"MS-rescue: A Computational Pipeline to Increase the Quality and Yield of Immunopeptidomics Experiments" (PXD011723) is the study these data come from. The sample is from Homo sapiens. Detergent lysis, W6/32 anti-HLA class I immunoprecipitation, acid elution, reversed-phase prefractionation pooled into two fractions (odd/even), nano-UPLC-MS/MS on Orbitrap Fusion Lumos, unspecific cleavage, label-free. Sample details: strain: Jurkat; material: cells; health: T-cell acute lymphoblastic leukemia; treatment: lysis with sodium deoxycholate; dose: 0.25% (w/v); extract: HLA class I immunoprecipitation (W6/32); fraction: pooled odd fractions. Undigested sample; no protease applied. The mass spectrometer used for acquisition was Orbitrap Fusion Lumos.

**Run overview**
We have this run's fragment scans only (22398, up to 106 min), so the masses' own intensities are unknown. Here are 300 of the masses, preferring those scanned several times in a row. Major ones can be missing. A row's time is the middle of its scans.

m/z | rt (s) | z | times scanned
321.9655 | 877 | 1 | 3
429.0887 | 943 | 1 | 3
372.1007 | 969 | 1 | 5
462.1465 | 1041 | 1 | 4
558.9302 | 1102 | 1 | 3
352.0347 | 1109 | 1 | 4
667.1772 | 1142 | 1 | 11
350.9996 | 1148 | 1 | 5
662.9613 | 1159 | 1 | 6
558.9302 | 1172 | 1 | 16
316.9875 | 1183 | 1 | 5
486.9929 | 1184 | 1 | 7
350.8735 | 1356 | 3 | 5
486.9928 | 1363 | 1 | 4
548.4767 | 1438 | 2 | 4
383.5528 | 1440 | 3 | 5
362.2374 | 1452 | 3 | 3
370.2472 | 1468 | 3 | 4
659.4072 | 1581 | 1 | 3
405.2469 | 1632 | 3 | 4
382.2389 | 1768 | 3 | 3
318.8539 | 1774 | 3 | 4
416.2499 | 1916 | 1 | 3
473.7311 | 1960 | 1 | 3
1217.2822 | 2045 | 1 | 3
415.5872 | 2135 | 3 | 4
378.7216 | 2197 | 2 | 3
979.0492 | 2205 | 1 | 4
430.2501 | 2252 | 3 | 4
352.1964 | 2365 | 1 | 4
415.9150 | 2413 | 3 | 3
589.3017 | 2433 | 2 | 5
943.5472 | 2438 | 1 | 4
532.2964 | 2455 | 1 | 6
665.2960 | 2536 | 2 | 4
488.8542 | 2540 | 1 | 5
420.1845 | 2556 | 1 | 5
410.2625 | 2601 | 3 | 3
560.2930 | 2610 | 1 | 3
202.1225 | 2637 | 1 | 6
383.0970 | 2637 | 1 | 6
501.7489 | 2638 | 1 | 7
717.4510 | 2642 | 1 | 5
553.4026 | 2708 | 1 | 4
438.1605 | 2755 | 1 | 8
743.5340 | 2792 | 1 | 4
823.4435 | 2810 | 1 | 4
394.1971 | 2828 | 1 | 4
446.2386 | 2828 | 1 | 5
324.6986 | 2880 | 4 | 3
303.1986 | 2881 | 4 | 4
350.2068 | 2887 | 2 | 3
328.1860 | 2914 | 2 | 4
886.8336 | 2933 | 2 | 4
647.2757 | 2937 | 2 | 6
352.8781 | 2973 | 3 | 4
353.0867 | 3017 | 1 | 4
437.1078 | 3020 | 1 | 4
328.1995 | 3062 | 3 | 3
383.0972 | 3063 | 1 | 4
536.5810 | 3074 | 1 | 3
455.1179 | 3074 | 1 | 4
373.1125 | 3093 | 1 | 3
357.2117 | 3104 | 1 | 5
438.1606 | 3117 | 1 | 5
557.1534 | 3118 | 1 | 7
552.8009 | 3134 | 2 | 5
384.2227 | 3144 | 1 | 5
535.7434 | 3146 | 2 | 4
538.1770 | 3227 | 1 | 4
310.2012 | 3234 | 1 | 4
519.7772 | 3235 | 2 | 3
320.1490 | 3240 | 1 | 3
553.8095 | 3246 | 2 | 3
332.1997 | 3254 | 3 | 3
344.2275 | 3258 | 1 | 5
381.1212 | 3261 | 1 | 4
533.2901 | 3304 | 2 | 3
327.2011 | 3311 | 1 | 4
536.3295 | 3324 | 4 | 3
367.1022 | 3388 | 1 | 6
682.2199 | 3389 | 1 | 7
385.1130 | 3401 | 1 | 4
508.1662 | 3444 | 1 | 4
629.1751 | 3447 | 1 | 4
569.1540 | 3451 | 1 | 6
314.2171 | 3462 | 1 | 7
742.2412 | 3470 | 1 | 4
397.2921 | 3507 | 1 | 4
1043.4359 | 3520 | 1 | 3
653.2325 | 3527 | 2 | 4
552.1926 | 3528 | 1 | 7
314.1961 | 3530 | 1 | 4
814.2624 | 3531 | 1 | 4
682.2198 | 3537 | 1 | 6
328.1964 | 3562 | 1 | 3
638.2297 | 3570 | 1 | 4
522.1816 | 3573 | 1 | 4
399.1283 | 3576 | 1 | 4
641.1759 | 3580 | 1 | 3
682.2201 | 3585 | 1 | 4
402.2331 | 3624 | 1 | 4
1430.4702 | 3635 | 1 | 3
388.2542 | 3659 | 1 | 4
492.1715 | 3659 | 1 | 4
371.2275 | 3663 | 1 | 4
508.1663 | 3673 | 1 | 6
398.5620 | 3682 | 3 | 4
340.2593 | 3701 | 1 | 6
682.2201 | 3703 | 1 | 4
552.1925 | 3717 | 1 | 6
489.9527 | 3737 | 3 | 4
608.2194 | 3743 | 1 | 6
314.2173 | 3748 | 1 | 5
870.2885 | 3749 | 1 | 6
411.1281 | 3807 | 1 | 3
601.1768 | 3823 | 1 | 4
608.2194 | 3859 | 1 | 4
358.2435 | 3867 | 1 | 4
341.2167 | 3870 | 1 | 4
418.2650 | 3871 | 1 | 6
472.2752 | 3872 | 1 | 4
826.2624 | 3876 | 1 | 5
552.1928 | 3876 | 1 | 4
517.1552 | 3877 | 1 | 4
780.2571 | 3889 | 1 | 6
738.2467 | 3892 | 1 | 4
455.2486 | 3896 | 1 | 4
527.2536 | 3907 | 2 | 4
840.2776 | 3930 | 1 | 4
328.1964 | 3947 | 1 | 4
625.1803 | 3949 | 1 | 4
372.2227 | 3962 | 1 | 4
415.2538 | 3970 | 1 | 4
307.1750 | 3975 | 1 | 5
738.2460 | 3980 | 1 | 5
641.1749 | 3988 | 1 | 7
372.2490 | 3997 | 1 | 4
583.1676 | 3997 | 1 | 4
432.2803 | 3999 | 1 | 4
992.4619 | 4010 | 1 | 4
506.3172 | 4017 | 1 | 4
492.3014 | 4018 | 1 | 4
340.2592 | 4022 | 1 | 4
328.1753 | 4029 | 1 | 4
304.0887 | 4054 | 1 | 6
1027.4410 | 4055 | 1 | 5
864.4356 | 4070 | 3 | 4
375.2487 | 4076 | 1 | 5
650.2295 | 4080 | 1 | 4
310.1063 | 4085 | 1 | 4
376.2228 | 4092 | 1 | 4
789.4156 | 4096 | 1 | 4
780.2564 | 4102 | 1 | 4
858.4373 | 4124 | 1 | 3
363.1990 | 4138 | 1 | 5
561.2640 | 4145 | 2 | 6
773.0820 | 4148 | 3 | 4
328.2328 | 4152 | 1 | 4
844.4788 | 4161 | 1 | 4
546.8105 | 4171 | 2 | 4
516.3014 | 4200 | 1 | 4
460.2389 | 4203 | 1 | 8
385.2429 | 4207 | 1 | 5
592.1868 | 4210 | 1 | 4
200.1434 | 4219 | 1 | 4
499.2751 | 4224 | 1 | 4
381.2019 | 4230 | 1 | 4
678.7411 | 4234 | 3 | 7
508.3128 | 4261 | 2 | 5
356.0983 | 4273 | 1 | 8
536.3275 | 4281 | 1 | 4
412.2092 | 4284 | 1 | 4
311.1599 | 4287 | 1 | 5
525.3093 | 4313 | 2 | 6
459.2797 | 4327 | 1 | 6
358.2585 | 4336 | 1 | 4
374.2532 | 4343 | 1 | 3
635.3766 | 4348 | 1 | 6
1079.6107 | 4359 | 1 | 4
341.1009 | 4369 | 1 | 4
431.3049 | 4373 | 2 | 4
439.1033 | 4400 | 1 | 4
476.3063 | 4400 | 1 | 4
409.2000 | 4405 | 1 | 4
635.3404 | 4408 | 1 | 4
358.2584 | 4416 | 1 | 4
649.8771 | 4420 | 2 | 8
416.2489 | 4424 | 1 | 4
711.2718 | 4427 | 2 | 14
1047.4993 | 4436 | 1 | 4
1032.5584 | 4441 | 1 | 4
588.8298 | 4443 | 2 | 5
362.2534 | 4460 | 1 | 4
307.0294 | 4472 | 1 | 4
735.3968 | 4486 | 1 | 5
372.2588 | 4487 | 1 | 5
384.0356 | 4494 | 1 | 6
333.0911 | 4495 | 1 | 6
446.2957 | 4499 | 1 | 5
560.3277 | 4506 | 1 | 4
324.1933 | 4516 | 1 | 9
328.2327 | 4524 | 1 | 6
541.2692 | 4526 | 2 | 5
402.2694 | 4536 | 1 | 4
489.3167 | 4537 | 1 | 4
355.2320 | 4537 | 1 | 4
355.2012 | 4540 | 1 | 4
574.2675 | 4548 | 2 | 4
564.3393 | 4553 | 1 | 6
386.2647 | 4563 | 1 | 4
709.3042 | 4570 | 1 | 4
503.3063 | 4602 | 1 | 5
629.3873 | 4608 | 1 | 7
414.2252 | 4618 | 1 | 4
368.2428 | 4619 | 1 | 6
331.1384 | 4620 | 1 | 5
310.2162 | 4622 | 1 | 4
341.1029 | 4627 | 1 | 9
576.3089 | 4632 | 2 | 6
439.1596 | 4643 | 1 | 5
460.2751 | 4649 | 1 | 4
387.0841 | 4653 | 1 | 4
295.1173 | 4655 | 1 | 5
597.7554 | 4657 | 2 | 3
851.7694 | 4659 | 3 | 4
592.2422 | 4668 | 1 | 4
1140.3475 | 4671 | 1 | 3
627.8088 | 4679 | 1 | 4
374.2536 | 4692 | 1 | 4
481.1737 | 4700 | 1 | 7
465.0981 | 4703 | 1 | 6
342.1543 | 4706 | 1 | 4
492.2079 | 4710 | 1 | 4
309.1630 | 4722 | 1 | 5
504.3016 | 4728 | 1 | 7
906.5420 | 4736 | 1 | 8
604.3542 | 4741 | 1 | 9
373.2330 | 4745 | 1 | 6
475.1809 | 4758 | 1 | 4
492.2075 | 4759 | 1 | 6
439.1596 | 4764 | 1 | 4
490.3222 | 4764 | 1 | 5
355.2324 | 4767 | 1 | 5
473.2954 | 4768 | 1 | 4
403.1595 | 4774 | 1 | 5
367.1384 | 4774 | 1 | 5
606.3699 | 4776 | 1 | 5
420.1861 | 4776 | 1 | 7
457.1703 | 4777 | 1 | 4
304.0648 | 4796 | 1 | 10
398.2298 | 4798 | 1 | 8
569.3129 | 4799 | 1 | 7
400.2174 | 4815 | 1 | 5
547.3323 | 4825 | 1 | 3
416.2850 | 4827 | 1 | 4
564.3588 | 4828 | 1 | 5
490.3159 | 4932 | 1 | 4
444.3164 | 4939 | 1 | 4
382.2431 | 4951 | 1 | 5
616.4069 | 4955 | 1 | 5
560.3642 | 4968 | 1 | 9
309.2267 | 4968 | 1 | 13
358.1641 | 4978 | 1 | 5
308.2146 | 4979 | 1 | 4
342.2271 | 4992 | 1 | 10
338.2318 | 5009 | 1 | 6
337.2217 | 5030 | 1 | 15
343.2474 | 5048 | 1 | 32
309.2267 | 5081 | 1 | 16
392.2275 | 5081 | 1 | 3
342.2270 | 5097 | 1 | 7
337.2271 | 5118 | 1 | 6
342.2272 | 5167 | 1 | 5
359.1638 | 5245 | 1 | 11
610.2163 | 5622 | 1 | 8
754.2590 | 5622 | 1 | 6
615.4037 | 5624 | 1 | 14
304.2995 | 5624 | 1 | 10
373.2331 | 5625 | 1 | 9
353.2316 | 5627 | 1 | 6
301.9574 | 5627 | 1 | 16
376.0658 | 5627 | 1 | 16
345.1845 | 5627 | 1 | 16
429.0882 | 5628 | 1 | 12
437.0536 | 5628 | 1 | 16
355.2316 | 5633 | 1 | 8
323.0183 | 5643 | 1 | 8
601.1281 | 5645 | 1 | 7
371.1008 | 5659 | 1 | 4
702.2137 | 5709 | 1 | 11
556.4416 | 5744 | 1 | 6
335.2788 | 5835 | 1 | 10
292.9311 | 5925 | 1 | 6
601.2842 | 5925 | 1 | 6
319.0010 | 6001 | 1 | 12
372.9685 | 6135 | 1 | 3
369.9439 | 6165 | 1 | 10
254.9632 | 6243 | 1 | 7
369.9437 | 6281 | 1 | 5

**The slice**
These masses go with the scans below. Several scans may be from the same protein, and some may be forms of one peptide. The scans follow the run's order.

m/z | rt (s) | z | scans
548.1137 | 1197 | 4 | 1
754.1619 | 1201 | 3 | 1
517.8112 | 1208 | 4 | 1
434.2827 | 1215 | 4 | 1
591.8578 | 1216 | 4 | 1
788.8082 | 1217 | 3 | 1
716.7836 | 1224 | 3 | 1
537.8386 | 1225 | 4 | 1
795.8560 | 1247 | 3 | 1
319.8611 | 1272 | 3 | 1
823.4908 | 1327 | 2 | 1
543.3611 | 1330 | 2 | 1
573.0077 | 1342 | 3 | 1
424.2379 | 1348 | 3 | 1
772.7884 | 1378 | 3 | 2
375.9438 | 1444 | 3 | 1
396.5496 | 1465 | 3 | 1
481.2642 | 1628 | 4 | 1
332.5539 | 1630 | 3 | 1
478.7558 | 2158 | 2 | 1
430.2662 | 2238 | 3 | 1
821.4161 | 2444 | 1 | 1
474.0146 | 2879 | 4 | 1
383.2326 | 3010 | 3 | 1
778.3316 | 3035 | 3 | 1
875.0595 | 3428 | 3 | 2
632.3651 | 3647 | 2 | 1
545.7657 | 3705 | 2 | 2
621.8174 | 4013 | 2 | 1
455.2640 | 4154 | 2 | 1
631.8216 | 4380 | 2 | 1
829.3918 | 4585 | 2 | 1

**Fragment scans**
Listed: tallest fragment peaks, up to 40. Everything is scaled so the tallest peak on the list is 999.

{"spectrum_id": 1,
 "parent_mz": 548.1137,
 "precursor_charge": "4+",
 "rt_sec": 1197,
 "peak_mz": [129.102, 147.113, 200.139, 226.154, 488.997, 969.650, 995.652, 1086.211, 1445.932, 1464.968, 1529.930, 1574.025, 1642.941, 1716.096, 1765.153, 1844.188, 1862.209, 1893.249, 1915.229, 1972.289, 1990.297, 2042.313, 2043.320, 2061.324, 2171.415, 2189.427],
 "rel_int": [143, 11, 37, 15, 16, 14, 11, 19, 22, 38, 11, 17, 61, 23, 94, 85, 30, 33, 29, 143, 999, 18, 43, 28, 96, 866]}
Best candidate: AKPKTAKPKAAKPKKAAAKKK
Conf.: high, 99%
Other candidates: none
From: Histone H1.4 (H1-4, P10412)
Fragment assignments: 129.102 y(1)-H2O, 147.113 y(1), 200.139 b(2), 226.154 internal-KP, 488.997 y(14)^3+, 969.650 y(9), 995.652 y(19)^2+, 1445.932 b(14), 1464.968 y(14), 1574.025 b(15), 1716.096 b(17), 1765.153 y(17), 1893.249 y(18), 1915.229 b(19), 1972.289 y(19)-H2O, 1990.297 y(19), 2043.320 b(20), 2189.427 precursor

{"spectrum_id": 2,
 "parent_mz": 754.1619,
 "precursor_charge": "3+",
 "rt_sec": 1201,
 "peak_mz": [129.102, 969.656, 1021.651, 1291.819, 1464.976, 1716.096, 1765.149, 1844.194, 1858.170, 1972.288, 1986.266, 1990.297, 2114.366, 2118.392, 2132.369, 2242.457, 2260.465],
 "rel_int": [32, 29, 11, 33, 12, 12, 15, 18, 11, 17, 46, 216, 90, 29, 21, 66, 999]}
Against scan 1, the neutral mass is about 71.04 Da heavier. Recurring here: scan 1's y(9), y(14), y(17) and y(19). Moved by the same mass: scan 1's b(19) to 1986.266 (b(20) here), b(20) to 2114.366 (b(21) here).
Best candidate: AAKPKTAKPKAAKPKKAAAKKK
Conf.: fairly high, 90%
Other candidates: none
From: Histone H1.4 (H1-4, P10412)
Fragment assignments: 129.102 y(1)-H2O, 969.656 y(9), 1021.651 b(10), 1291.819 b(13), 1464.976 y(14), 1716.096 b(17), 1765.149 y(17), 1858.170 b(19), 1972.288 y(19)-H2O, 1986.266 b(20), 1990.297 y(19), 2114.366 b(21), 2118.392 y(20), 2260.465 precursor

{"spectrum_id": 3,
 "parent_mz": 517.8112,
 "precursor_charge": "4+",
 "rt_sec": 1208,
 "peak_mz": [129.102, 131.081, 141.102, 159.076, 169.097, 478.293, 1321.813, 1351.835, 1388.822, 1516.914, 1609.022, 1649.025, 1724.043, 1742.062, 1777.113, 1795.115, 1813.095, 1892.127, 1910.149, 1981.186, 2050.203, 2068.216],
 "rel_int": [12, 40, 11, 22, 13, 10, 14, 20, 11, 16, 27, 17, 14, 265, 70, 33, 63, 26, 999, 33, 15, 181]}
Best candidate: SAPAPKKGSKKAVTKAQKKD
Conf.: fairly high, 90%
Other candidates: none
From: Histone H2B type 1-C/E/F/G/I (H2BC4, P62807) (or a close relative)
Fragment assignments: 131.081 a(2), 141.102 internal-AP-CO, 159.076 b(2), 169.097 internal-AP, 478.293 y(18)^4+, 1388.822 y(13), 1516.914 y(14), 1724.043 y(16)-H2O, 1742.062 y(16), 1813.095 y(17), 1892.127 y(18)-H2O, 1910.149 y(18), 1981.186 y(19), 2068.216 precursor

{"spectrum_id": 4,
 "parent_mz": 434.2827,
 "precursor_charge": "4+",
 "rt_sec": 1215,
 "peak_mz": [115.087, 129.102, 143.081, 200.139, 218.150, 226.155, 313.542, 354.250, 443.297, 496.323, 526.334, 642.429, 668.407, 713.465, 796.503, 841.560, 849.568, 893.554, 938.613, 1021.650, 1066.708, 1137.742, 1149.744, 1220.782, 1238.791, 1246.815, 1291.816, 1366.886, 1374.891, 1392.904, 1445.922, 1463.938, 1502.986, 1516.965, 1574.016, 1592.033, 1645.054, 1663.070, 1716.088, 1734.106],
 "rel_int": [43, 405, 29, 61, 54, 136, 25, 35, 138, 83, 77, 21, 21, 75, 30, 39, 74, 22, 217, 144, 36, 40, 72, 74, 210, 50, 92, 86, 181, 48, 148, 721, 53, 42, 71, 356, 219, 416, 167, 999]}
Against scan 2, this peptide measures about 526.36 Da lighter. Recurring here: scan 2's b(10) and b(13). Moved by the same mass: scan 2's y(9) to 443.297 (y(4) here), y(14) to 938.613 (y(9) here), y(17) to 1238.791 (y(12) here), y(19) to 1463.938 (y(14) here), y(20) to 1592.033 (y(15) here).
Best candidate: AAKPKTAKPKAAKPKKA
Conf.: high, 99%
Other candidates: none
From: Histone H1.4 (H1-4, P10412)
Fragment assignments: 115.087 a(2), 143.081 b(2), 200.139 y(2)-H2O, 218.150 y(2), 226.155 internal-KP, 313.542 y(9)^3+, 354.250 internal-KPK, 443.297 y(4), 496.323 b(5), 526.334 internal-PKTAK, 642.429 y(6), 668.407 b(7), 713.465 y(7), 796.503 b(8), 841.560 y(8), 893.554 b(9), 938.613 y(9), 1021.650 b(10), 1066.708 y(10), 1137.742 y(11), 1220.782 y(12)-H2O, 1238.791 y(12), 1291.816 b(13), 1366.886 y(13), 1445.922 y(14)-H2O, 1463.938 y(14), 1516.965 b(15), 1574.016 y(15)-H2O, 1592.033 y(15), 1645.054 b(16), 1663.070 y(16), 1734.106 precursor

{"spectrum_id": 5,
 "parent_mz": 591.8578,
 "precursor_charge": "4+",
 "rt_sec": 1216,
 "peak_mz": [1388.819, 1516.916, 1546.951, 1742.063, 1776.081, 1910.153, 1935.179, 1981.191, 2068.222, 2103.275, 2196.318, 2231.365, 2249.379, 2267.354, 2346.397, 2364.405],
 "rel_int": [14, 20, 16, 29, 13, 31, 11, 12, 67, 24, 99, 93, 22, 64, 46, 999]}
Against scan 3, the neutral mass is about 296.19 Da heavier. Shared peaks include that scan's y(13), y(14), y(16), y(18) and y(19).
Best candidate: PAKSAPAPKKGSKKAVTKAQKKD
Conf.: high, 99%
Other candidates: none
From: Histone H2B type 1-C/E/F/G/I (H2BC4, P62807) (or a close relative)
Fragment assignments: 1388.819 y(13), 1516.916 y(14), 1546.951 b(16), 1742.063 y(16), 1776.081 b(18), 1910.153 y(18), 1981.191 y(19), 2068.222 y(20), 2103.275 b(21), 2196.318 y(21), 2231.365 b(22), 2267.354 y(22), 2364.405 precursor

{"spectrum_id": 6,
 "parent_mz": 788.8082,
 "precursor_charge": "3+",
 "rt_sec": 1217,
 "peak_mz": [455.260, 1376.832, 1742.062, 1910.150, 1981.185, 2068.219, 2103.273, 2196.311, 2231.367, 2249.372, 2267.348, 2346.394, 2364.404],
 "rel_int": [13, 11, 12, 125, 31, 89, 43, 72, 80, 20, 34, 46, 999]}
The same neutral mass as scan 5, in a different charge state and at about the same time. Shared peaks include that scan's b(21), b(22), y(16), y(18), y(19), y(20), y(21) and y(22).
Best candidate: PAKSAPAPKKGSKKAVTKAQKKD
Conf.: fairly high, 90%
Other candidates: none
From: Histone H2B type 1-C/E/F/G/I (H2BC4, P62807) (or a close relative)
Fragment assignments: 455.260 b(5), 1376.832 b(14), 1742.062 y(16), 1910.150 y(18), 1981.185 y(19), 2068.219 y(20), 2103.273 b(21), 2196.311 y(21), 2231.367 b(22), 2267.348 y(22), 2364.404 precursor

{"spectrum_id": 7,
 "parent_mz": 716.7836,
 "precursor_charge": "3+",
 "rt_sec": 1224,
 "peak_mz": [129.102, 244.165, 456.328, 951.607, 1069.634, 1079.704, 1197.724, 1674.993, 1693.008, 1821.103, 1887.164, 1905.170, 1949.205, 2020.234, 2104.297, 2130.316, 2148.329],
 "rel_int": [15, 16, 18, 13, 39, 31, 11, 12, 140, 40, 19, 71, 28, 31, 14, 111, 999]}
Best candidate: KAKKPAGAAKKPKKATGAATPK
Conf.: fairly high, 90%
Other candidates: none
From: Histone H1.4 (H1-4, P10412)
Fragment assignments: 129.102 y(1)-H2O, 244.165 y(2), 456.328 b(4), 951.607 b(10), 1069.634 y(11), 1079.704 b(11), 1197.724 y(12), 1674.993 y(18)-H2O, 1693.008 y(18), 1821.103 y(19), 1887.164 b(20)-H2O, 1905.170 b(20), 1949.205 y(20), 2020.234 y(21), 2148.329 precursor

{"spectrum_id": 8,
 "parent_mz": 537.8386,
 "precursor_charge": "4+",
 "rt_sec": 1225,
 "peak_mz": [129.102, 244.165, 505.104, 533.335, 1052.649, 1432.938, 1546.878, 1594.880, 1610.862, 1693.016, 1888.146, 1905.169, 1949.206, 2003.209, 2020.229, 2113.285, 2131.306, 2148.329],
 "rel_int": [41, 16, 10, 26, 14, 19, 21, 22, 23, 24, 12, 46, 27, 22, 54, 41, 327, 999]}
The same neutral mass as scan 7, in a different charge state and at about the same time. Recurring here: scan 7's b(20), y(2), y(18), y(20) and y(21).
Best candidate: KAKKPAGAAKKPKKATGAATPK
Conf.: low, 60%
Other candidates: none
From: Histone H1.4 (H1-4, P10412), if the peptide is right
Fragment assignments: 129.102 y(1)-H2O, 244.165 y(2), 533.335 precursor-H2O^4+, 1432.938 b(14), 1693.016 y(18), 1888.146 b(20)-NH3, 1905.169 b(20), 1949.206 y(20), 2003.209 y(21)-NH3, 2020.229 y(21), 2148.329 precursor

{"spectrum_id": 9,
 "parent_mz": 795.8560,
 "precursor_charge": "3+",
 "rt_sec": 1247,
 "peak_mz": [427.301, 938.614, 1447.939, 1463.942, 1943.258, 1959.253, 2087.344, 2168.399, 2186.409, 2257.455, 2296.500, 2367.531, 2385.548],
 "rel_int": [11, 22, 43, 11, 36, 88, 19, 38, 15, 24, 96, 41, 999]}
Relative to scan 4, the neutral mass is about 651.44 Da heavier. The peaks in common include that scan's y(9) and y(14). Moved by the same mass: that scan's b(8) to 1447.939 (b(14) here), b(13) to 1943.258 (b(19) here), b(15) to 2168.399 (b(21) here), b(16) to 2296.500 (b(22) here).
Best candidate: KAVKPKAAKPKTAKPKAAKPKKA
Conf.: fairly high, 90%
Other candidates: none
From: Histone H1.4 (H1-4, P10412)
Fragment assignments: 427.301 b(4), 938.614 y(9), 1447.939 b(14), 1463.942 y(14), 1943.258 b(19), 1959.253 y(19), 2087.344 y(20), 2168.399 b(21), 2186.409 y(21), 2257.455 y(22), 2296.500 b(22), 2385.548 precursor

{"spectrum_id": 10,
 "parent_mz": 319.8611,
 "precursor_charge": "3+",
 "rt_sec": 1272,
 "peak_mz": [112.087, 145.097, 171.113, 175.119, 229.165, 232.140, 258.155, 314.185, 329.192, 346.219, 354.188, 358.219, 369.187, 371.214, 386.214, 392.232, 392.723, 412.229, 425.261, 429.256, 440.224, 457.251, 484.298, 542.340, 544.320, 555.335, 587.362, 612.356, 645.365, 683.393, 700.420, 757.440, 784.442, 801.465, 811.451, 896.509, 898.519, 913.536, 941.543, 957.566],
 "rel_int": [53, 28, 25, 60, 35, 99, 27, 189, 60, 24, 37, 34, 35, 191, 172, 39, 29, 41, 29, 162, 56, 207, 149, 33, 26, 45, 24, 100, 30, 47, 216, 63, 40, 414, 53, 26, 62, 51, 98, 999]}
Best candidate: RTAGAIRGR
Conf.: high, 99%
Other candidates: none
From: Catenin alpha-1 (CTNNA1, P35221) (or a close relative)
Fragment assignments: 112.087 immonium R-NH3, 175.119 y(1), 232.140 y(2), 258.155 b(2), 314.185 precursor-NH3^3+, 329.192 b(3), 358.219 a(4), 369.187 b(4)-NH3, 371.214 y(3)-NH3, 386.214 b(4), 392.232 b(8)^2+, 392.723 y(8)-NH3^2+, 429.256 a(5), 440.224 b(5)-NH3, 457.251 b(5), 484.298 y(4)-NH3, 555.335 y(5)-NH3, 612.356 y(6)-NH3, 683.393 y(7)-NH3, 700.420 y(7), 784.442 y(8)-NH3, 801.465 y(8), 957.566 precursor

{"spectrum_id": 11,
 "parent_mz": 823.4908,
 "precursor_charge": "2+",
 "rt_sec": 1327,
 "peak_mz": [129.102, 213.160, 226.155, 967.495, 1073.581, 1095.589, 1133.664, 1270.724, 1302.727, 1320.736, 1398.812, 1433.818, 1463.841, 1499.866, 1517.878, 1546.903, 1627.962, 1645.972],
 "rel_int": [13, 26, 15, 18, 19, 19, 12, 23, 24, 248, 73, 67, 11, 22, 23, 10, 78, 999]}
Best candidate: VLLPKKTESHHKTK
Conf.: high, 99%
Other candidates: none
From: Histone H2A type 1-J (H2AC14, Q99878)
Fragment assignments: 129.102 y(1)-H2O, 213.160 b(2), 967.495 y(8), 1095.589 y(9), 1133.664 b(10), 1270.724 b(11), 1302.727 y(11)-H2O, 1320.736 y(11), 1398.812 b(12), 1433.818 y(12), 1499.866 b(13), 1546.903 y(13), 1645.972 precursor

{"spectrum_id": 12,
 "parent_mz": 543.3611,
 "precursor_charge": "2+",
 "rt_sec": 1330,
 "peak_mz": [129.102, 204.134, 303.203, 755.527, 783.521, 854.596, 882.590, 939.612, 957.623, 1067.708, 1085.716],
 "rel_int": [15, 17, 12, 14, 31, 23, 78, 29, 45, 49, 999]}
Best candidate: RTKKVGIVGK
Conf.: fairly high, 90%
Other candidates: KRKSVLAVGK (very low, 5%)
From: Large ribosomal subunit protein eL43 (RPL37A, P61513)
Fragment assignments, assuming the first: 129.102 y(1)-H2O, 204.134 y(2), 303.203 y(3), 755.527 a(7), 783.521 b(7), 854.596 a(8), 882.590 b(8), 939.612 b(9), 1085.716 precursor

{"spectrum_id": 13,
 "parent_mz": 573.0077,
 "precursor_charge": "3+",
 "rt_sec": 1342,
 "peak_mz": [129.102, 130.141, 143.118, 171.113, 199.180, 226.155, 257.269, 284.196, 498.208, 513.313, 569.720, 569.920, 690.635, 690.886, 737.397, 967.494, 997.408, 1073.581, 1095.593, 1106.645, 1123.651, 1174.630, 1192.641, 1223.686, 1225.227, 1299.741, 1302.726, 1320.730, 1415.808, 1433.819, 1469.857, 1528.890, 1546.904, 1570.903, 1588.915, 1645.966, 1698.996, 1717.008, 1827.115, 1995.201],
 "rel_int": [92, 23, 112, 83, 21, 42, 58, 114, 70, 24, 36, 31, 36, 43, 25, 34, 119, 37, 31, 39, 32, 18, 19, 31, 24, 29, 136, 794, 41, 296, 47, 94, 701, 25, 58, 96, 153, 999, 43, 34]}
Against scan 11, this peptide measures about 71.03 Da heavier. The peaks in common include that scan's y(8), y(9), y(11), y(12) and y(13). Shifted by that mass: that scan's b(2) to 284.196 (b(3) here), b(12) to 1469.857 (b(13) here), b(13) to 1570.903 (b(14) here).
Best candidate: AVLLPKKTESHHKTK
Conf.: high, 99%
Other candidates: none
From: Histone H2A type 1-J (H2AC14, Q99878)
Fragment assignments: 129.102 y(1)-H2O, 143.118 a(2), 171.113 b(2), 226.155 internal-PK, 284.196 b(3), 513.313 y(4), 737.397 y(6), 967.494 y(8), 1095.593 y(9), 1223.686 y(10), 1302.726 y(11)-H2O, 1320.730 y(11), 1415.808 y(12)-H2O, 1433.819 y(12), 1469.857 b(13), 1528.890 y(13)-H2O, 1546.904 y(13), 1570.903 b(14), 1645.966 y(14), 1717.008 precursor

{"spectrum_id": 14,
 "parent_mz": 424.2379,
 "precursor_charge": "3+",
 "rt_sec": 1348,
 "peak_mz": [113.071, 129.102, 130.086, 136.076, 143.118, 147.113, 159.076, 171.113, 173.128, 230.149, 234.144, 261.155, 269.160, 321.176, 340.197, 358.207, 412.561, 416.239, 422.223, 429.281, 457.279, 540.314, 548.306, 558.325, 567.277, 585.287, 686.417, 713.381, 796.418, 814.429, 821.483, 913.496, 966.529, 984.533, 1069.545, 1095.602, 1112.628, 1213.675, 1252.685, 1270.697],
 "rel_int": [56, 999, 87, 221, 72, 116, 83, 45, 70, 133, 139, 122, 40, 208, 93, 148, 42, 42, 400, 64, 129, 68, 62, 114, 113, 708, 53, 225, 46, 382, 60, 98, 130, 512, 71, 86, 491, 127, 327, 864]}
Best candidate: GTKAVTKYTSSK
Conf.: high, 99%
Other candidates: none
From: Histone H2B type 1-C/E/F/G/I (H2BC4, P62807) (or a close relative)
Fragment assignments: 129.102 y(1)-H2O, 130.086 y(1)-NH3, 136.076 immonium Y, 143.118 internal-AV-CO, 147.113 y(1), 159.076 b(2), 171.113 internal-AV, 230.149 internal-TK, 234.144 y(2), 269.160 b(3)-H2O, 321.176 y(3), 340.197 b(4)-H2O, 358.207 b(4), 416.239 b(8)-H2O^2+, 422.223 y(4), 429.281 a(5), 457.279 b(5), 540.314 b(6)-H2O, 548.306 y(10)-NH3^2+, 558.325 b(6), 567.277 y(5)-H2O, 585.287 y(5), 686.417 b(7), 713.381 y(6), 796.418 y(7)-H2O, 814.429 y(7), 913.496 y(8), 966.529 y(9)-H2O, 984.533 y(9), 1095.602 y(10)-NH3, 1112.628 y(10), 1213.675 y(11), 1270.697 precursor

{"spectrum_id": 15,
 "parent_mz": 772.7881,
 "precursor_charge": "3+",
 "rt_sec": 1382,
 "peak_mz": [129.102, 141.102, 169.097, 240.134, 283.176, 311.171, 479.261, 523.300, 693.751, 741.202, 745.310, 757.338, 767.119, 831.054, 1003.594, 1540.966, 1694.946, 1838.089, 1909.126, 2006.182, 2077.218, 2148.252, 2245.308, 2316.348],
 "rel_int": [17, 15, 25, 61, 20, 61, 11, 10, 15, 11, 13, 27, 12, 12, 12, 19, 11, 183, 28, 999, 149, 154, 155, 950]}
Best candidate: APAAPAPAEKTPVKKKARKSAGAA
Conf.: fairly high, 90%
Other candidates: none
From: Histone H1.4 (H1-4, P10412)
Fragment assignments: 141.102 a(2), 169.097 b(2), 240.134 b(3), 283.176 a(4), 311.171 b(4), 479.261 b(6), 1003.594 y(20)^2+, 1540.966 y(15), 1838.089 y(18), 1909.126 y(19), 2006.182 y(20), 2077.218 y(21), 2148.252 y(22), 2245.308 y(23), 2316.348 precursor

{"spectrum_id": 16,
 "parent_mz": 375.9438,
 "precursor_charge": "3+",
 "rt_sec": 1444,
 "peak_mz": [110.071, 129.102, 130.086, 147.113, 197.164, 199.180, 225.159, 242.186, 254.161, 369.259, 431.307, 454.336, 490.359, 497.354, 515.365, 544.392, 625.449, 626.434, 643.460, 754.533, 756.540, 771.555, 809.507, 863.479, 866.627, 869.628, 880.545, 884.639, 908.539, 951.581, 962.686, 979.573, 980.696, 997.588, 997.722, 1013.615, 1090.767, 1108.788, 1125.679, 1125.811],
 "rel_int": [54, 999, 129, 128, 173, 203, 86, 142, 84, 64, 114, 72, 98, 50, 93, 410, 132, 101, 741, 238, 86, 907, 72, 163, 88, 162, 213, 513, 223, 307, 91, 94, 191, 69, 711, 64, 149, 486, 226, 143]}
Best candidate: KLLKVIRKK
Conf.: high, 99%
Other candidates: none
From: Endoplasmin (HSP90B1, P14625) (or a close relative)
Fragment assignments: 129.102 y(1)-H2O, 130.086 y(1)-NH3, 147.113 y(1), 225.159 b(2)-NH3, 242.186 b(2), 369.259 internal-VIR, 431.307 y(3), 454.336 internal-LLKV, 490.359 b(8)^2+, 497.354 internal-KVIR, 544.392 y(4), 626.434 y(5)-NH3, 643.460 y(5), 754.533 y(6)-NH3, 771.555 y(6), 884.639 y(7), 962.686 b(8)-NH3, 980.696 y(8)-NH3, 997.722 y(8), 1125.811 precursor

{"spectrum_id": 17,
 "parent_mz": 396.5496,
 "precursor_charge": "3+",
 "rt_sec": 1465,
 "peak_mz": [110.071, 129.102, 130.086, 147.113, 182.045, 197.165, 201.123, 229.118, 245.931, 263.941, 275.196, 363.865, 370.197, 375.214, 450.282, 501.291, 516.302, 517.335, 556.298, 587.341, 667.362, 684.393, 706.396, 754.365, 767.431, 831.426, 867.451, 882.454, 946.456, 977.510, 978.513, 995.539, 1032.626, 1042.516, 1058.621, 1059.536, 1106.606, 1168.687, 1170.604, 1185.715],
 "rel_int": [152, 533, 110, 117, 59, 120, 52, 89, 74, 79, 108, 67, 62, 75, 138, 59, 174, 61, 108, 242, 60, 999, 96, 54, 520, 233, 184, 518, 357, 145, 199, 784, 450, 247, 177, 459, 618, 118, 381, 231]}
Best candidate: KIDM[Oxidation]PHRFK
Conf.: high, 99%
Other candidates: none
From: Protein kinase C theta type (PRKCQ, Q04759)
Fragment assignments: 110.071 immonium H, 129.102 y(1)-H2O, 130.086 y(1)-NH3, 147.113 y(1), 450.282 y(3), 587.341 y(4), 667.362 y(5)-NH3, 684.393 y(5), 767.431 y(6)-CH4SO, 831.426 y(6), 882.454 y(7)-CH4SO, 946.456 y(7), 995.539 y(8)-CH4SO, 1042.516 y(8)-NH3, 1059.536 y(8)

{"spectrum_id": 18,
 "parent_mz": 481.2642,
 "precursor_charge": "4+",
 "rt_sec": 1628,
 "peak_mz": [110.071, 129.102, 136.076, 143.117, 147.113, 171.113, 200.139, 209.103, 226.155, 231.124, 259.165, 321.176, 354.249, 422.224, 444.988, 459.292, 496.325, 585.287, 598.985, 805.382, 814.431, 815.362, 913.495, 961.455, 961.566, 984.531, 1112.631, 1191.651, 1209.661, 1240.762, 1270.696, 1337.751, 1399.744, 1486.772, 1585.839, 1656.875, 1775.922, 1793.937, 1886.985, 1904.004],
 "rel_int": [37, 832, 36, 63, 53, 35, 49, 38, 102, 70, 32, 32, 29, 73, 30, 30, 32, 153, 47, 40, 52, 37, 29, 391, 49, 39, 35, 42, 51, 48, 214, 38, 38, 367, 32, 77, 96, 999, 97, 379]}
Relative to scan 14, the neutral mass is about 651.34 Da heavier. The peaks in common include scan 14's y(1), y(3), y(4), y(5), y(7), y(8), y(9) and y(10). Shifted by that mass: that scan's b(6) to 1209.661 (b(12) here), b(7) to 1337.751 (b(13) here).
Best candidate: KHAVSEGTKAVTKYTSSK
Conf.: high, 99%
Other candidates: none
From: Histone H2B type 1-C/E/F/G/I (H2BC4, P62807) (or a close relative)
Fragment assignments: 110.071 immonium H, 129.102 y(1)-H2O, 136.076 immonium Y, 143.117 internal-AV-CO, 147.113 y(1), 171.113 internal-AV, 200.139 internal-KA, 209.103 internal-HA, 321.176 y(3), 422.224 y(4), 585.287 y(5), 814.431 y(7), 913.495 y(8), 984.531 y(9), 1112.631 y(10), 1191.651 b(12)-H2O, 1209.661 b(12), 1270.696 y(12), 1337.751 b(13), 1399.744 y(13), 1486.772 y(14), 1585.839 y(15), 1656.875 y(16), 1775.922 b(17), 1793.937 y(17)

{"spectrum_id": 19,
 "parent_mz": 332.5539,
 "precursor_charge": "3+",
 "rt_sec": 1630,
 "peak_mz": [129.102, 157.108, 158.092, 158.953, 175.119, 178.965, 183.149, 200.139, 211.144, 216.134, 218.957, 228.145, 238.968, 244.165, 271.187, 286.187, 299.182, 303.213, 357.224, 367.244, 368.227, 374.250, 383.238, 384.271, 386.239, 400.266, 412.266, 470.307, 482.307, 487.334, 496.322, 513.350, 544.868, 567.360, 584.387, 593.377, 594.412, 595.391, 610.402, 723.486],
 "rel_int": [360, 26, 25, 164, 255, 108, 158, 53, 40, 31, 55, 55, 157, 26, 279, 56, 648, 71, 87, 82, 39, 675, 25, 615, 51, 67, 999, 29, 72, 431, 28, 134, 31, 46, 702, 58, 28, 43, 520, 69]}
Best candidate: RAAIPIAKR
Conf.: high, 99%
Other candidates: none
From: Kelch-like protein 24 (KLHL24, Q6TFL4)
Fragment assignments: 157.108 y(1)-H2O, 158.092 y(1)-NH3, 175.119 y(1), 183.149 internal-IP-CO, 200.139 internal-AK, 211.144 internal-IP, 228.145 b(2), 271.187 a(3), 286.187 y(2)-NH3, 299.182 b(3), 303.213 y(2), 357.224 y(3)-NH3, 374.250 y(3), 384.271 a(4), 412.266 b(4), 470.307 y(4)-NH3, 487.334 y(4), 567.360 y(5)-NH3, 584.387 y(5)

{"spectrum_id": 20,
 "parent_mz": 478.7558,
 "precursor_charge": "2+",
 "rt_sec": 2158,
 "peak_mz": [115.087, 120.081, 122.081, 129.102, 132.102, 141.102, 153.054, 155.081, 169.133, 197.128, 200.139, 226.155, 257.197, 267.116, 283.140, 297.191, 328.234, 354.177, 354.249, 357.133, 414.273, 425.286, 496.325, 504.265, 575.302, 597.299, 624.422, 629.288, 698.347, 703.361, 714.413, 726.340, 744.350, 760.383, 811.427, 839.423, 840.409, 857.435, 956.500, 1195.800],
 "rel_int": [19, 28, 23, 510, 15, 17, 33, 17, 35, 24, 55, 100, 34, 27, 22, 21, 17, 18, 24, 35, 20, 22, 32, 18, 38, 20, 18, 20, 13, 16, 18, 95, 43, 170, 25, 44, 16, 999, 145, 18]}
Best candidate: VPGQAKDEL
Conf.: high, 99%
Other candidates: none
From: Calreticulin (CALR, P27797)
Fragment assignments: 132.102 y(1), 155.081 internal-PG, 169.133 a(2), 197.128 b(2), 200.139 internal-AK, 226.155 a(3), 283.140 internal-PGQ, 354.177 internal-PGQA, 504.265 y(4), 575.302 y(5), 597.299 internal-PGQAKD, 703.361 y(6), 760.383 y(7), 839.423 y(8)-H2O, 840.409 y(8)-NH3, 857.435 y(8), 956.500 precursor

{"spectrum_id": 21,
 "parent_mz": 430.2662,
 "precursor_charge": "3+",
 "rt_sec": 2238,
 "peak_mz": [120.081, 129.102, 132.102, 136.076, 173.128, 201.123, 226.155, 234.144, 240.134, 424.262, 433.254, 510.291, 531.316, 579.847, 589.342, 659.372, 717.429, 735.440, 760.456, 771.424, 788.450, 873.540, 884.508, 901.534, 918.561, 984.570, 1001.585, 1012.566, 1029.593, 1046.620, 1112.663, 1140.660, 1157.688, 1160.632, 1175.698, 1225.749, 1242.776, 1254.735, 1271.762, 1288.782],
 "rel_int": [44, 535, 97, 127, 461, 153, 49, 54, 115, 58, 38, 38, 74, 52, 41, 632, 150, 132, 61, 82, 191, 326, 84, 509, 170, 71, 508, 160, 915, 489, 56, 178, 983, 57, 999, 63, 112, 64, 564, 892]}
Best candidate: RLYQRALQKL
Conf.: high, 99%
Other candidates: none
From: Zinc finger C3H1 domain-containing protein (ZFC3H1, O60293)
Fragment assignments: 132.102 y(1), 136.076 immonium Y, 424.262 precursor-H2O^3+, 433.254 b(3), 760.456 a(6), 771.424 b(6)-NH3, 788.450 b(6), 873.540 a(7), 884.508 b(7)-NH3, 901.534 b(7), 1012.566 b(8)-NH3, 1029.593 b(8), 1140.660 b(9)-NH3, 1157.688 b(9), 1288.782 precursor

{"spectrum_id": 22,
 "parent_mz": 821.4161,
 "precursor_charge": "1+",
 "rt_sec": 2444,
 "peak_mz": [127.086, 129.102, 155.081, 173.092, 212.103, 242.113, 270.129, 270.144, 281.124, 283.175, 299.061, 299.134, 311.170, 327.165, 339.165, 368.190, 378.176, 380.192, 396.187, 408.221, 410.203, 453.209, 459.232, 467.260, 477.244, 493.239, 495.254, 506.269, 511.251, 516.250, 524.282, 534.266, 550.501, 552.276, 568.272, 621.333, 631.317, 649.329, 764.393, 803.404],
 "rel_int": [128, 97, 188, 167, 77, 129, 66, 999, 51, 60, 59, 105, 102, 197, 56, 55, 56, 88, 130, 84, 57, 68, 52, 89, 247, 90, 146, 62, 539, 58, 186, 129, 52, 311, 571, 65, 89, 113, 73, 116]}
Best candidate: GPVGPSGPPG
Conf.: high, 98%
Other candidates: none
From: Collagen alpha-1(III) chain (COL3A1, P02461)
Fragment assignments: 127.086 a(2), 155.081 b(2), 173.092 y(2), 242.113 internal-GPS, 270.144 y(3), 283.175 a(4), 299.134 internal-GPSG, 311.170 b(4), 327.165 y(4), 339.165 internal-PSGP, 396.187 y(5)-H2O, 408.221 b(5), 467.260 a(6), 477.244 b(6)-H2O, 493.239 y(6)-H2O, 495.254 b(6), 511.251 y(6), 524.282 a(7), 534.266 b(7)-H2O, 552.276 b(7), 568.272 y(7), 621.333 a(8), 631.317 b(8)-H2O, 649.329 b(8), 764.393 y(9), 803.404 precursor-H2O

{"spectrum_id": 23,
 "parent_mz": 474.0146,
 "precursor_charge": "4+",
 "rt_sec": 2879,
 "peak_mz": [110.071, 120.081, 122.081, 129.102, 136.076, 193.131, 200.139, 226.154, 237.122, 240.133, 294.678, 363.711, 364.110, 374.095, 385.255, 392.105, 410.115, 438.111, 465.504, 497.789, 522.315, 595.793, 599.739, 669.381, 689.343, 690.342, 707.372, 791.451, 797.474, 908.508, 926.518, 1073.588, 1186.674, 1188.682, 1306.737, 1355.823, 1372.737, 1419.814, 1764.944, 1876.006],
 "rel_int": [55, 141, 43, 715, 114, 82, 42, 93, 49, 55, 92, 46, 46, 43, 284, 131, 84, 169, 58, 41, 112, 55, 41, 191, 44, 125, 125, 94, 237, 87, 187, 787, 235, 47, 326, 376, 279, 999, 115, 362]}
Best candidate: KKTYGEIFEKFHPIR
Conf.: high, 99%
Other candidates: none
From: NADH dehydrogenase [ubiquinone] 1 subunit C2 (NDUFC2, O95298)
Fragment assignments: 110.071 immonium H, 120.081 immonium F, 129.102 b(2)^2+, 136.076 immonium Y, 193.131 y(3)^2+, 385.255 y(3), 522.315 y(4), 669.381 y(5), 690.342 b(6)-NH3, 707.372 b(6), 797.474 y(6), 908.508 y(7)-H2O, 926.518 y(7), 1073.588 y(8), 1186.674 y(9), 1372.737 y(11), 1764.944 y(14)

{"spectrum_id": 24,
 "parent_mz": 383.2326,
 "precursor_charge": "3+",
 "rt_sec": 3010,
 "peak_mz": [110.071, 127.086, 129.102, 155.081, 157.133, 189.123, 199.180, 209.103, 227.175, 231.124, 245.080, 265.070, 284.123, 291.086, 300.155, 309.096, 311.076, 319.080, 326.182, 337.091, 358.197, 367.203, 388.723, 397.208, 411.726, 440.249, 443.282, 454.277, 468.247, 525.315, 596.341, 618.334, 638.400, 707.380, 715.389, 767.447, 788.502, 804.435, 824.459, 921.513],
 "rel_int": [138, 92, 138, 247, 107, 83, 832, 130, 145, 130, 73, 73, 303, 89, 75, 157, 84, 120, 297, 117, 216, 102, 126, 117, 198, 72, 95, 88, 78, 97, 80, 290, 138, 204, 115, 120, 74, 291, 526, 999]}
Best candidate: LLPGELAKHAV
Conf.: high, 99%
Other candidates: none
From: Histone H2B type 1-C/E/F/G/I (H2BC4, P62807) (or a close relative)
Fragment assignments: 110.071 immonium H, 127.086 internal-PG-CO, 155.081 internal-PG, 189.123 y(2), 199.180 a(2), 209.103 internal-HA, 227.175 b(2), 284.123 internal-PGE, 300.155 internal-GEL, 326.182 y(3), 397.208 internal-LPGE, 454.277 y(4), 468.247 internal-PGELA, 525.315 y(5), 596.341 internal-PGELAK, 638.400 y(6), 767.447 y(7), 824.459 y(8), 921.513 y(9)

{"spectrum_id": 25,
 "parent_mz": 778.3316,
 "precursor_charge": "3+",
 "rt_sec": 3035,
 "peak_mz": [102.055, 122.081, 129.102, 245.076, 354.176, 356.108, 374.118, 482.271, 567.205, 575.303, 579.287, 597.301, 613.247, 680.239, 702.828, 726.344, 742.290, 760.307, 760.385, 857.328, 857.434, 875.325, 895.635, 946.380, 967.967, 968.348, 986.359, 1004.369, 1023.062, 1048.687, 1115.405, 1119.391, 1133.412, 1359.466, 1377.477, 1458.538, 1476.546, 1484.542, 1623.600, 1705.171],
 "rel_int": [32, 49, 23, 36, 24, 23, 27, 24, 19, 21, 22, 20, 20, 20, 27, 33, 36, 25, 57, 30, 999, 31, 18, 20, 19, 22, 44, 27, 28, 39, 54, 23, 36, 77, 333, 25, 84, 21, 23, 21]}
Against scan 20, the neutral mass is about 1376.48 Da heavier. Recurring here: scan 20's y(5), y(7) and y(8).
Best candidate: EEDKEEDEEEDVPGQAKDEL
Conf.: fairly high, 90%
Other candidates: none
From: Calreticulin (CALR, P27797)
Fragment assignments: 102.055 a(1), 245.076 internal-ED, 354.176 internal-PGQA, 356.108 b(3)-H2O, 374.118 b(3), 482.271 internal-PGQAK, 567.205 b(9)^2+, 575.303 y(5), 597.301 internal-PGQAKD, 613.247 b(5)-H2O, 680.239 b(11)-H2O^2+, 742.290 b(6)-H2O, 760.307 b(6), 760.385 y(7), 857.434 y(8), 875.325 b(7), 986.359 b(8)-H2O, 1004.369 b(8), 1115.405 b(9)-H2O, 1133.412 b(9), 1359.466 b(11)-H2O, 1377.477 b(11), 1458.538 b(12)-H2O, 1476.546 b(12)

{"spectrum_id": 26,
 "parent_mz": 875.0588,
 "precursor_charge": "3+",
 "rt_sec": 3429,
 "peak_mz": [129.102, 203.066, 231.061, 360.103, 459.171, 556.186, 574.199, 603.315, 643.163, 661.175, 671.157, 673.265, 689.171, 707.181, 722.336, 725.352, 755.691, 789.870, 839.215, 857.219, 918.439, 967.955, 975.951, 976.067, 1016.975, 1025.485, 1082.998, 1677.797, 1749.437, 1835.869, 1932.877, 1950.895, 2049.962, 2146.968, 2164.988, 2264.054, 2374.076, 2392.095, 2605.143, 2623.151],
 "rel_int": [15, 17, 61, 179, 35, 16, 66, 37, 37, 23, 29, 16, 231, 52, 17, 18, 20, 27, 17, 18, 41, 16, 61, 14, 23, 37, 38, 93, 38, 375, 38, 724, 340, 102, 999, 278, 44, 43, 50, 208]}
Best candidate: DDEVDVDGTVEEDLGKSREGSRTD
Conf.: fairly high, 90%
Other candidates: none
From: Endoplasmin (HSP90B1, P14625)
Fragment assignments: 203.066 a(2), 231.061 b(2), 360.103 b(3), 459.171 b(4), 556.186 b(5)-H2O, 574.199 b(5), 603.315 y(11)^2+, 673.265 b(6), 725.352 y(13)^2+, 789.870 y(14)^2+, 918.439 y(17)^2+, 975.951 y(18)^2+, 1016.975 y(19)-NH3^2+, 1025.485 y(19)^2+, 1082.998 y(20)^2+, 1677.797 y(15), 1835.869 y(17), 1932.877 y(18)-H2O, 1950.895 y(18), 2049.962 y(19), 2146.968 y(20)-H2O, 2164.988 y(20), 2264.054 y(21), 2623.151 precursor

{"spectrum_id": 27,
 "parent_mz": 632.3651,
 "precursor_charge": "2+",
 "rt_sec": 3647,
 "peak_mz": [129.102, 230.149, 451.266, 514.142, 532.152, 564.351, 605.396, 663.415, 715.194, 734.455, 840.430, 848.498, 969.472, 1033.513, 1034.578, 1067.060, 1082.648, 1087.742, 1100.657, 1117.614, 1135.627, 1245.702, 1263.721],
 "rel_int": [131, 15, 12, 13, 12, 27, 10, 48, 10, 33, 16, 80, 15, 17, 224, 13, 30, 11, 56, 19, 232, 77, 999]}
Best candidate: KTWNAVLLRY
Conf.: high, 99%
Other candidates: none
From: UDP-glucose 4-epimerase (GALE, Q14376)
Fragment assignments: 230.149 b(2), 451.266 y(3), 564.351 y(4), 663.415 y(5), 734.455 y(6), 848.498 y(7), 1034.578 y(8), 1082.648 b(9), 1117.614 y(9)-H2O, 1135.627 y(9), 1263.721 precursor

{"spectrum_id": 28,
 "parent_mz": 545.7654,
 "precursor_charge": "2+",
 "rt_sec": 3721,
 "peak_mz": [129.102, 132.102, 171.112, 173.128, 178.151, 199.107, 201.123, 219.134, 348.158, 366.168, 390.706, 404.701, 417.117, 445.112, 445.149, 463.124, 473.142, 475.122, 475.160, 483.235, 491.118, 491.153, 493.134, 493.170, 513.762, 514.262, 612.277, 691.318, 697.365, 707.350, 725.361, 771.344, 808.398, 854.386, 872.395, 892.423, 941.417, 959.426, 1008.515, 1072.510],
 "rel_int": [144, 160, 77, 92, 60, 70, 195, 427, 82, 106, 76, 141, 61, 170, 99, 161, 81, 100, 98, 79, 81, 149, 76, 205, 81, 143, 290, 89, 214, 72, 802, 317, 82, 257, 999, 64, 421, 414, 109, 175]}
Best candidate: TPFHEIM[Oxidation]SL
Conf.: high, 99%
Other candidates: none
From: Mitotic checkpoint serine/threonine-protein kinase BUB1 beta (BUB1B, O60566)
Fragment assignments: 132.102 y(1), 171.112 a(2), 199.107 b(2), 201.123 y(2)-H2O, 219.134 y(2), 348.158 y(3)-H2O, 366.168 y(3), 483.235 b(4), 513.762 precursor-CH4SO^2+, 612.277 b(5), 697.365 a(6), 707.350 b(6)-H2O, 725.361 b(6), 771.344 internal-PFHEIM[Oxidation], 808.398 b(7)-CH4SO, 854.386 b(7)-H2O, 872.395 b(7), 892.423 y(7), 941.417 b(8)-H2O, 959.426 b(8)

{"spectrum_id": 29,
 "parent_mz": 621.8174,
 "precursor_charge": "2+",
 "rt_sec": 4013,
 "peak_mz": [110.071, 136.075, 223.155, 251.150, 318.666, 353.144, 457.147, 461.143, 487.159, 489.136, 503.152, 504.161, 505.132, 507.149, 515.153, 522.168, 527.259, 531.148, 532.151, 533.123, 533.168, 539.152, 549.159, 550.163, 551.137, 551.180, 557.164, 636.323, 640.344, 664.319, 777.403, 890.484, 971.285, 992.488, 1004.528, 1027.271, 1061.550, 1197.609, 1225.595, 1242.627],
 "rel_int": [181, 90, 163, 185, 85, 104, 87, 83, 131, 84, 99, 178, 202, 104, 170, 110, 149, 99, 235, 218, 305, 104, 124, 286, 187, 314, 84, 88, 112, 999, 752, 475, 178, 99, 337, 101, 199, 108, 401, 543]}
Best candidate: HLFEHILNGY
Conf.: high, 99%
Other candidates: none
From: WD repeat-containing protein 43 (WDR43, Q15061)
Fragment assignments: 110.071 immonium H, 136.075 immonium Y, 223.155 a(2), 251.150 b(2), 353.144 y(3), 527.259 b(4), 636.323 a(5), 664.319 b(5), 777.403 b(6), 890.484 b(7), 992.488 y(8), 1004.528 b(8), 1061.550 b(9), 1242.627 precursor

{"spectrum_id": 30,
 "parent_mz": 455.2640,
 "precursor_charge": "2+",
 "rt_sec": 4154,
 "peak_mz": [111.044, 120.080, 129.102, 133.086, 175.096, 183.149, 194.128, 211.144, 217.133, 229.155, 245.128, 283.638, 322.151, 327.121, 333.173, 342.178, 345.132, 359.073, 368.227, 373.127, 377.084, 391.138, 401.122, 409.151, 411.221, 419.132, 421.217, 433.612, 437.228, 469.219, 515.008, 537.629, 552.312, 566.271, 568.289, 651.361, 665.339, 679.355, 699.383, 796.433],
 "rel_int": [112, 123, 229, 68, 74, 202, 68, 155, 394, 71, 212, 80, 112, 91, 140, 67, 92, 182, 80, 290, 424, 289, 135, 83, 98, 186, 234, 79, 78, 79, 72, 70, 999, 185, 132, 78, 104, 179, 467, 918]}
Best candidate: LPFPSHVL
Conf.: high, 99%
Other candidates: none
From: PHD and RING finger domain-containing protein 1 (PHRF1, Q9P1Y6)
Fragment assignments: 120.080 immonium F, 183.149 a(2), 211.144 b(2), 217.133 internal-PF-CO, 245.128 internal-PF, 322.151 internal-PSH, 342.178 internal-PFP, 368.227 y(3), 421.217 internal-PSHV, 469.219 internal-FPSH, 552.312 y(5), 566.271 internal-PFPSH, 651.361 a(6), 665.339 internal-PFPSHV, 679.355 b(6), 699.383 y(6), 796.433 y(7)

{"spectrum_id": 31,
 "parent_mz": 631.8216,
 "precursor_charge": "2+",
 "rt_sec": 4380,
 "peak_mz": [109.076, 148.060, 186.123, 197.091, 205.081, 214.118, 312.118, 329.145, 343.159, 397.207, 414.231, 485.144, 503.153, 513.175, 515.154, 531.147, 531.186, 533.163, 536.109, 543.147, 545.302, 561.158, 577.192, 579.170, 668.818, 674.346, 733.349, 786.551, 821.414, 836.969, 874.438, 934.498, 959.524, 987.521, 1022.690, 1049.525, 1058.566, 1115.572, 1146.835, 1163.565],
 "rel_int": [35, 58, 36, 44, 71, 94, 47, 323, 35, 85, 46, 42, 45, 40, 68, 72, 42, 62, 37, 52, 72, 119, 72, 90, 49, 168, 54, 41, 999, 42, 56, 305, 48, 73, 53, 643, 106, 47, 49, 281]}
Best candidate: VNDIFERIAGE
Conf.: high, 99%
Other candidates: none
From: Histone H2B type 1-C/E/F/G/I (H2BC4, P62807) (or a close relative)
Fragment assignments: 148.060 y(1), 186.123 a(2), 197.091 b(2)-NH3, 205.081 y(2), 214.118 b(2), 312.118 b(3)-NH3, 329.145 b(3), 343.159 internal-NDI, 545.302 y(5), 674.346 y(6), 821.414 y(7), 874.438 b(7), 934.498 y(8), 959.524 a(8), 987.521 b(8), 1049.525 y(9), 1058.566 b(9), 1115.572 b(10), 1163.565 y(10)

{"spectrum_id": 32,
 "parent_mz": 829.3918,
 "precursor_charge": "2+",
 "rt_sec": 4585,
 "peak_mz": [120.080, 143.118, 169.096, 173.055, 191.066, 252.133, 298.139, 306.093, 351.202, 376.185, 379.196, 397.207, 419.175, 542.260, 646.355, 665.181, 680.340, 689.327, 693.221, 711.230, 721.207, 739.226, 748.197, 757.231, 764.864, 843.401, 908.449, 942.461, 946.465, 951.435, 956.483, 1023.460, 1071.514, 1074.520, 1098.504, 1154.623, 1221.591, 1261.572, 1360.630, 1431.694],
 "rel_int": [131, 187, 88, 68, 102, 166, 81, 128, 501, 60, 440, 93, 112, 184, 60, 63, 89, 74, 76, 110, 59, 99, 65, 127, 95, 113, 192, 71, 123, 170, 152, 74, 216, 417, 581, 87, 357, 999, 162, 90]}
Best candidate: EPAVYFKEQFLDGD
Conf.: high, 99%
Other candidates: none
From: Calreticulin (CALR, P27797)
Fragment assignments: 120.080 immonium F, 169.096 internal-PA, 173.055 y(2)-H2O, 191.066 y(2), 298.139 b(3), 306.093 y(3), 376.185 internal-FLD, 379.196 b(4)-H2O, 397.207 b(4), 419.175 y(4), 542.260 b(5)-H2O, 689.327 b(6)-H2O, 764.864 y(13)^2+, 946.465 b(8)-H2O, 951.435 y(8), 1074.520 b(9)-H2O, 1098.504 y(9), 1221.591 b(10)-H2O, 1261.572 y(10), 1360.630 y(11)

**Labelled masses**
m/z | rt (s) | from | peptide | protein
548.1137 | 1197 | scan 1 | AKPKTAKPKAAKPKKAAAKKK | H1-4
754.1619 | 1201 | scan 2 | AAKPKTAKPKAAKPKKAAAKKK | H1-4
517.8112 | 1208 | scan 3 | SAPAPKKGSKKAVTKAQKKD | H2BC4 (or a close relative)
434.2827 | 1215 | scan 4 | AAKPKTAKPKAAKPKKA | H1-4
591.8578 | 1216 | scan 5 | PAKSAPAPKKGSKKAVTKAQKKD | H2BC4 (or a close relative)
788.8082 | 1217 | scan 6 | PAKSAPAPKKGSKKAVTKAQKKD | H2BC4 (or a close relative)
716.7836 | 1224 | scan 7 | KAKKPAGAAKKPKKATGAATPK | H1-4
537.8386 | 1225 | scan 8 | KAKKPAGAAKKPKKATGAATPK (uncertain) | H1-4, if the peptide is right
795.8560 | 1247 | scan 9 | KAVKPKAAKPKTAKPKAAKPKKA | H1-4
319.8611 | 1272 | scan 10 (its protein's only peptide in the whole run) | RTAGAIRGR | CTNNA1 (or a close relative) (rests on one peptide)
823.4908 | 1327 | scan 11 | VLLPKKTESHHKTK | H2AC14
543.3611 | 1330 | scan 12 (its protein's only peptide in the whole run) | RTKKVGIVGK | RPL37A (rests on one peptide)
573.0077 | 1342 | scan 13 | AVLLPKKTESHHKTK | H2AC14
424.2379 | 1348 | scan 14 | GTKAVTKYTSSK | H2BC4 (or a close relative)
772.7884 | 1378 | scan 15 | APAAPAPAEKTPVKKKARKSAGAA | H1-4
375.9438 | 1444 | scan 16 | KLLKVIRKK | HSP90B1 (or a close relative)
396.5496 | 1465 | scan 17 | KIDM[Oxidation]PHRFK | PRKCQ
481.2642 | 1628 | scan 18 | KHAVSEGTKAVTKYTSSK | H2BC4 (or a close relative)
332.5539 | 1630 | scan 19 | RAAIPIAKR | KLHL24
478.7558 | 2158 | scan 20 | VPGQAKDEL | CALR
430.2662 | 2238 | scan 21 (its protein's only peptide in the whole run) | RLYQRALQKL | ZFC3H1 (rests on one peptide)
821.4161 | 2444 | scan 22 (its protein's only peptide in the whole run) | GPVGPSGPPG | COL3A1 (rests on one peptide)
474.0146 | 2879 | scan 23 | KKTYGEIFEKFHPIR | NDUFC2
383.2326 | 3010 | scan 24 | LLPGELAKHAV | H2BC4 (or a close relative)
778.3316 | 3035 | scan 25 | EEDKEEDEEEDVPGQAKDEL | CALR
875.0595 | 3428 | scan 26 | DDEVDVDGTVEEDLGKSREGSRTD | HSP90B1
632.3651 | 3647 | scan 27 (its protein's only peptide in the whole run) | KTWNAVLLRY | GALE (rests on one peptide)
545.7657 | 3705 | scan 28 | TPFHEIM[Oxidation]SL | BUB1B
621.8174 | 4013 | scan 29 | HLFEHILNGY | WDR43
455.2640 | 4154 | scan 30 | LPFPSHVL | PHRF1
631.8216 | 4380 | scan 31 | VNDIFERIAGE | H2BC4 (or a close relative)
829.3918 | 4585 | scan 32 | EPAVYFKEQFLDGD | CALR

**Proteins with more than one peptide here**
- Scans 1, 2, 4, 7, 9 and 15: 6 peptides of Histone H1.4 (H1-4, P10412). These scans cover residues 8-31, 127-148 and 192-219 of its 219 residues. Scan 8 may belong here too.
- Scans 3, 5, 6, 14, 18, 24 and 31: 6 peptides of Histone H2B type 1-C/E/F/G/I (H2BC4, P62807). These scans cover residues 4-26, 67-77 and 102-126 of its 126 residues. Each could also come from a close relative.
- Scans 11 and 13: 2 peptides of Histone H2A type 1-J (H2AC14, Q99878). These scans cover residues 114-128 of its 128 residues.
- Scans 16 and 26: 2 peptides of Endoplasmin (HSP90B1, P14625). These scans cover residues 22-45 and 455-463 of its 803 residues. 1 of the peptides could also come from a close relative.
- Scans 20, 25 and 32: 3 peptides of Calreticulin (CALR, P27797). These scans cover residues 18-31 and 398-417 of its 417 residues.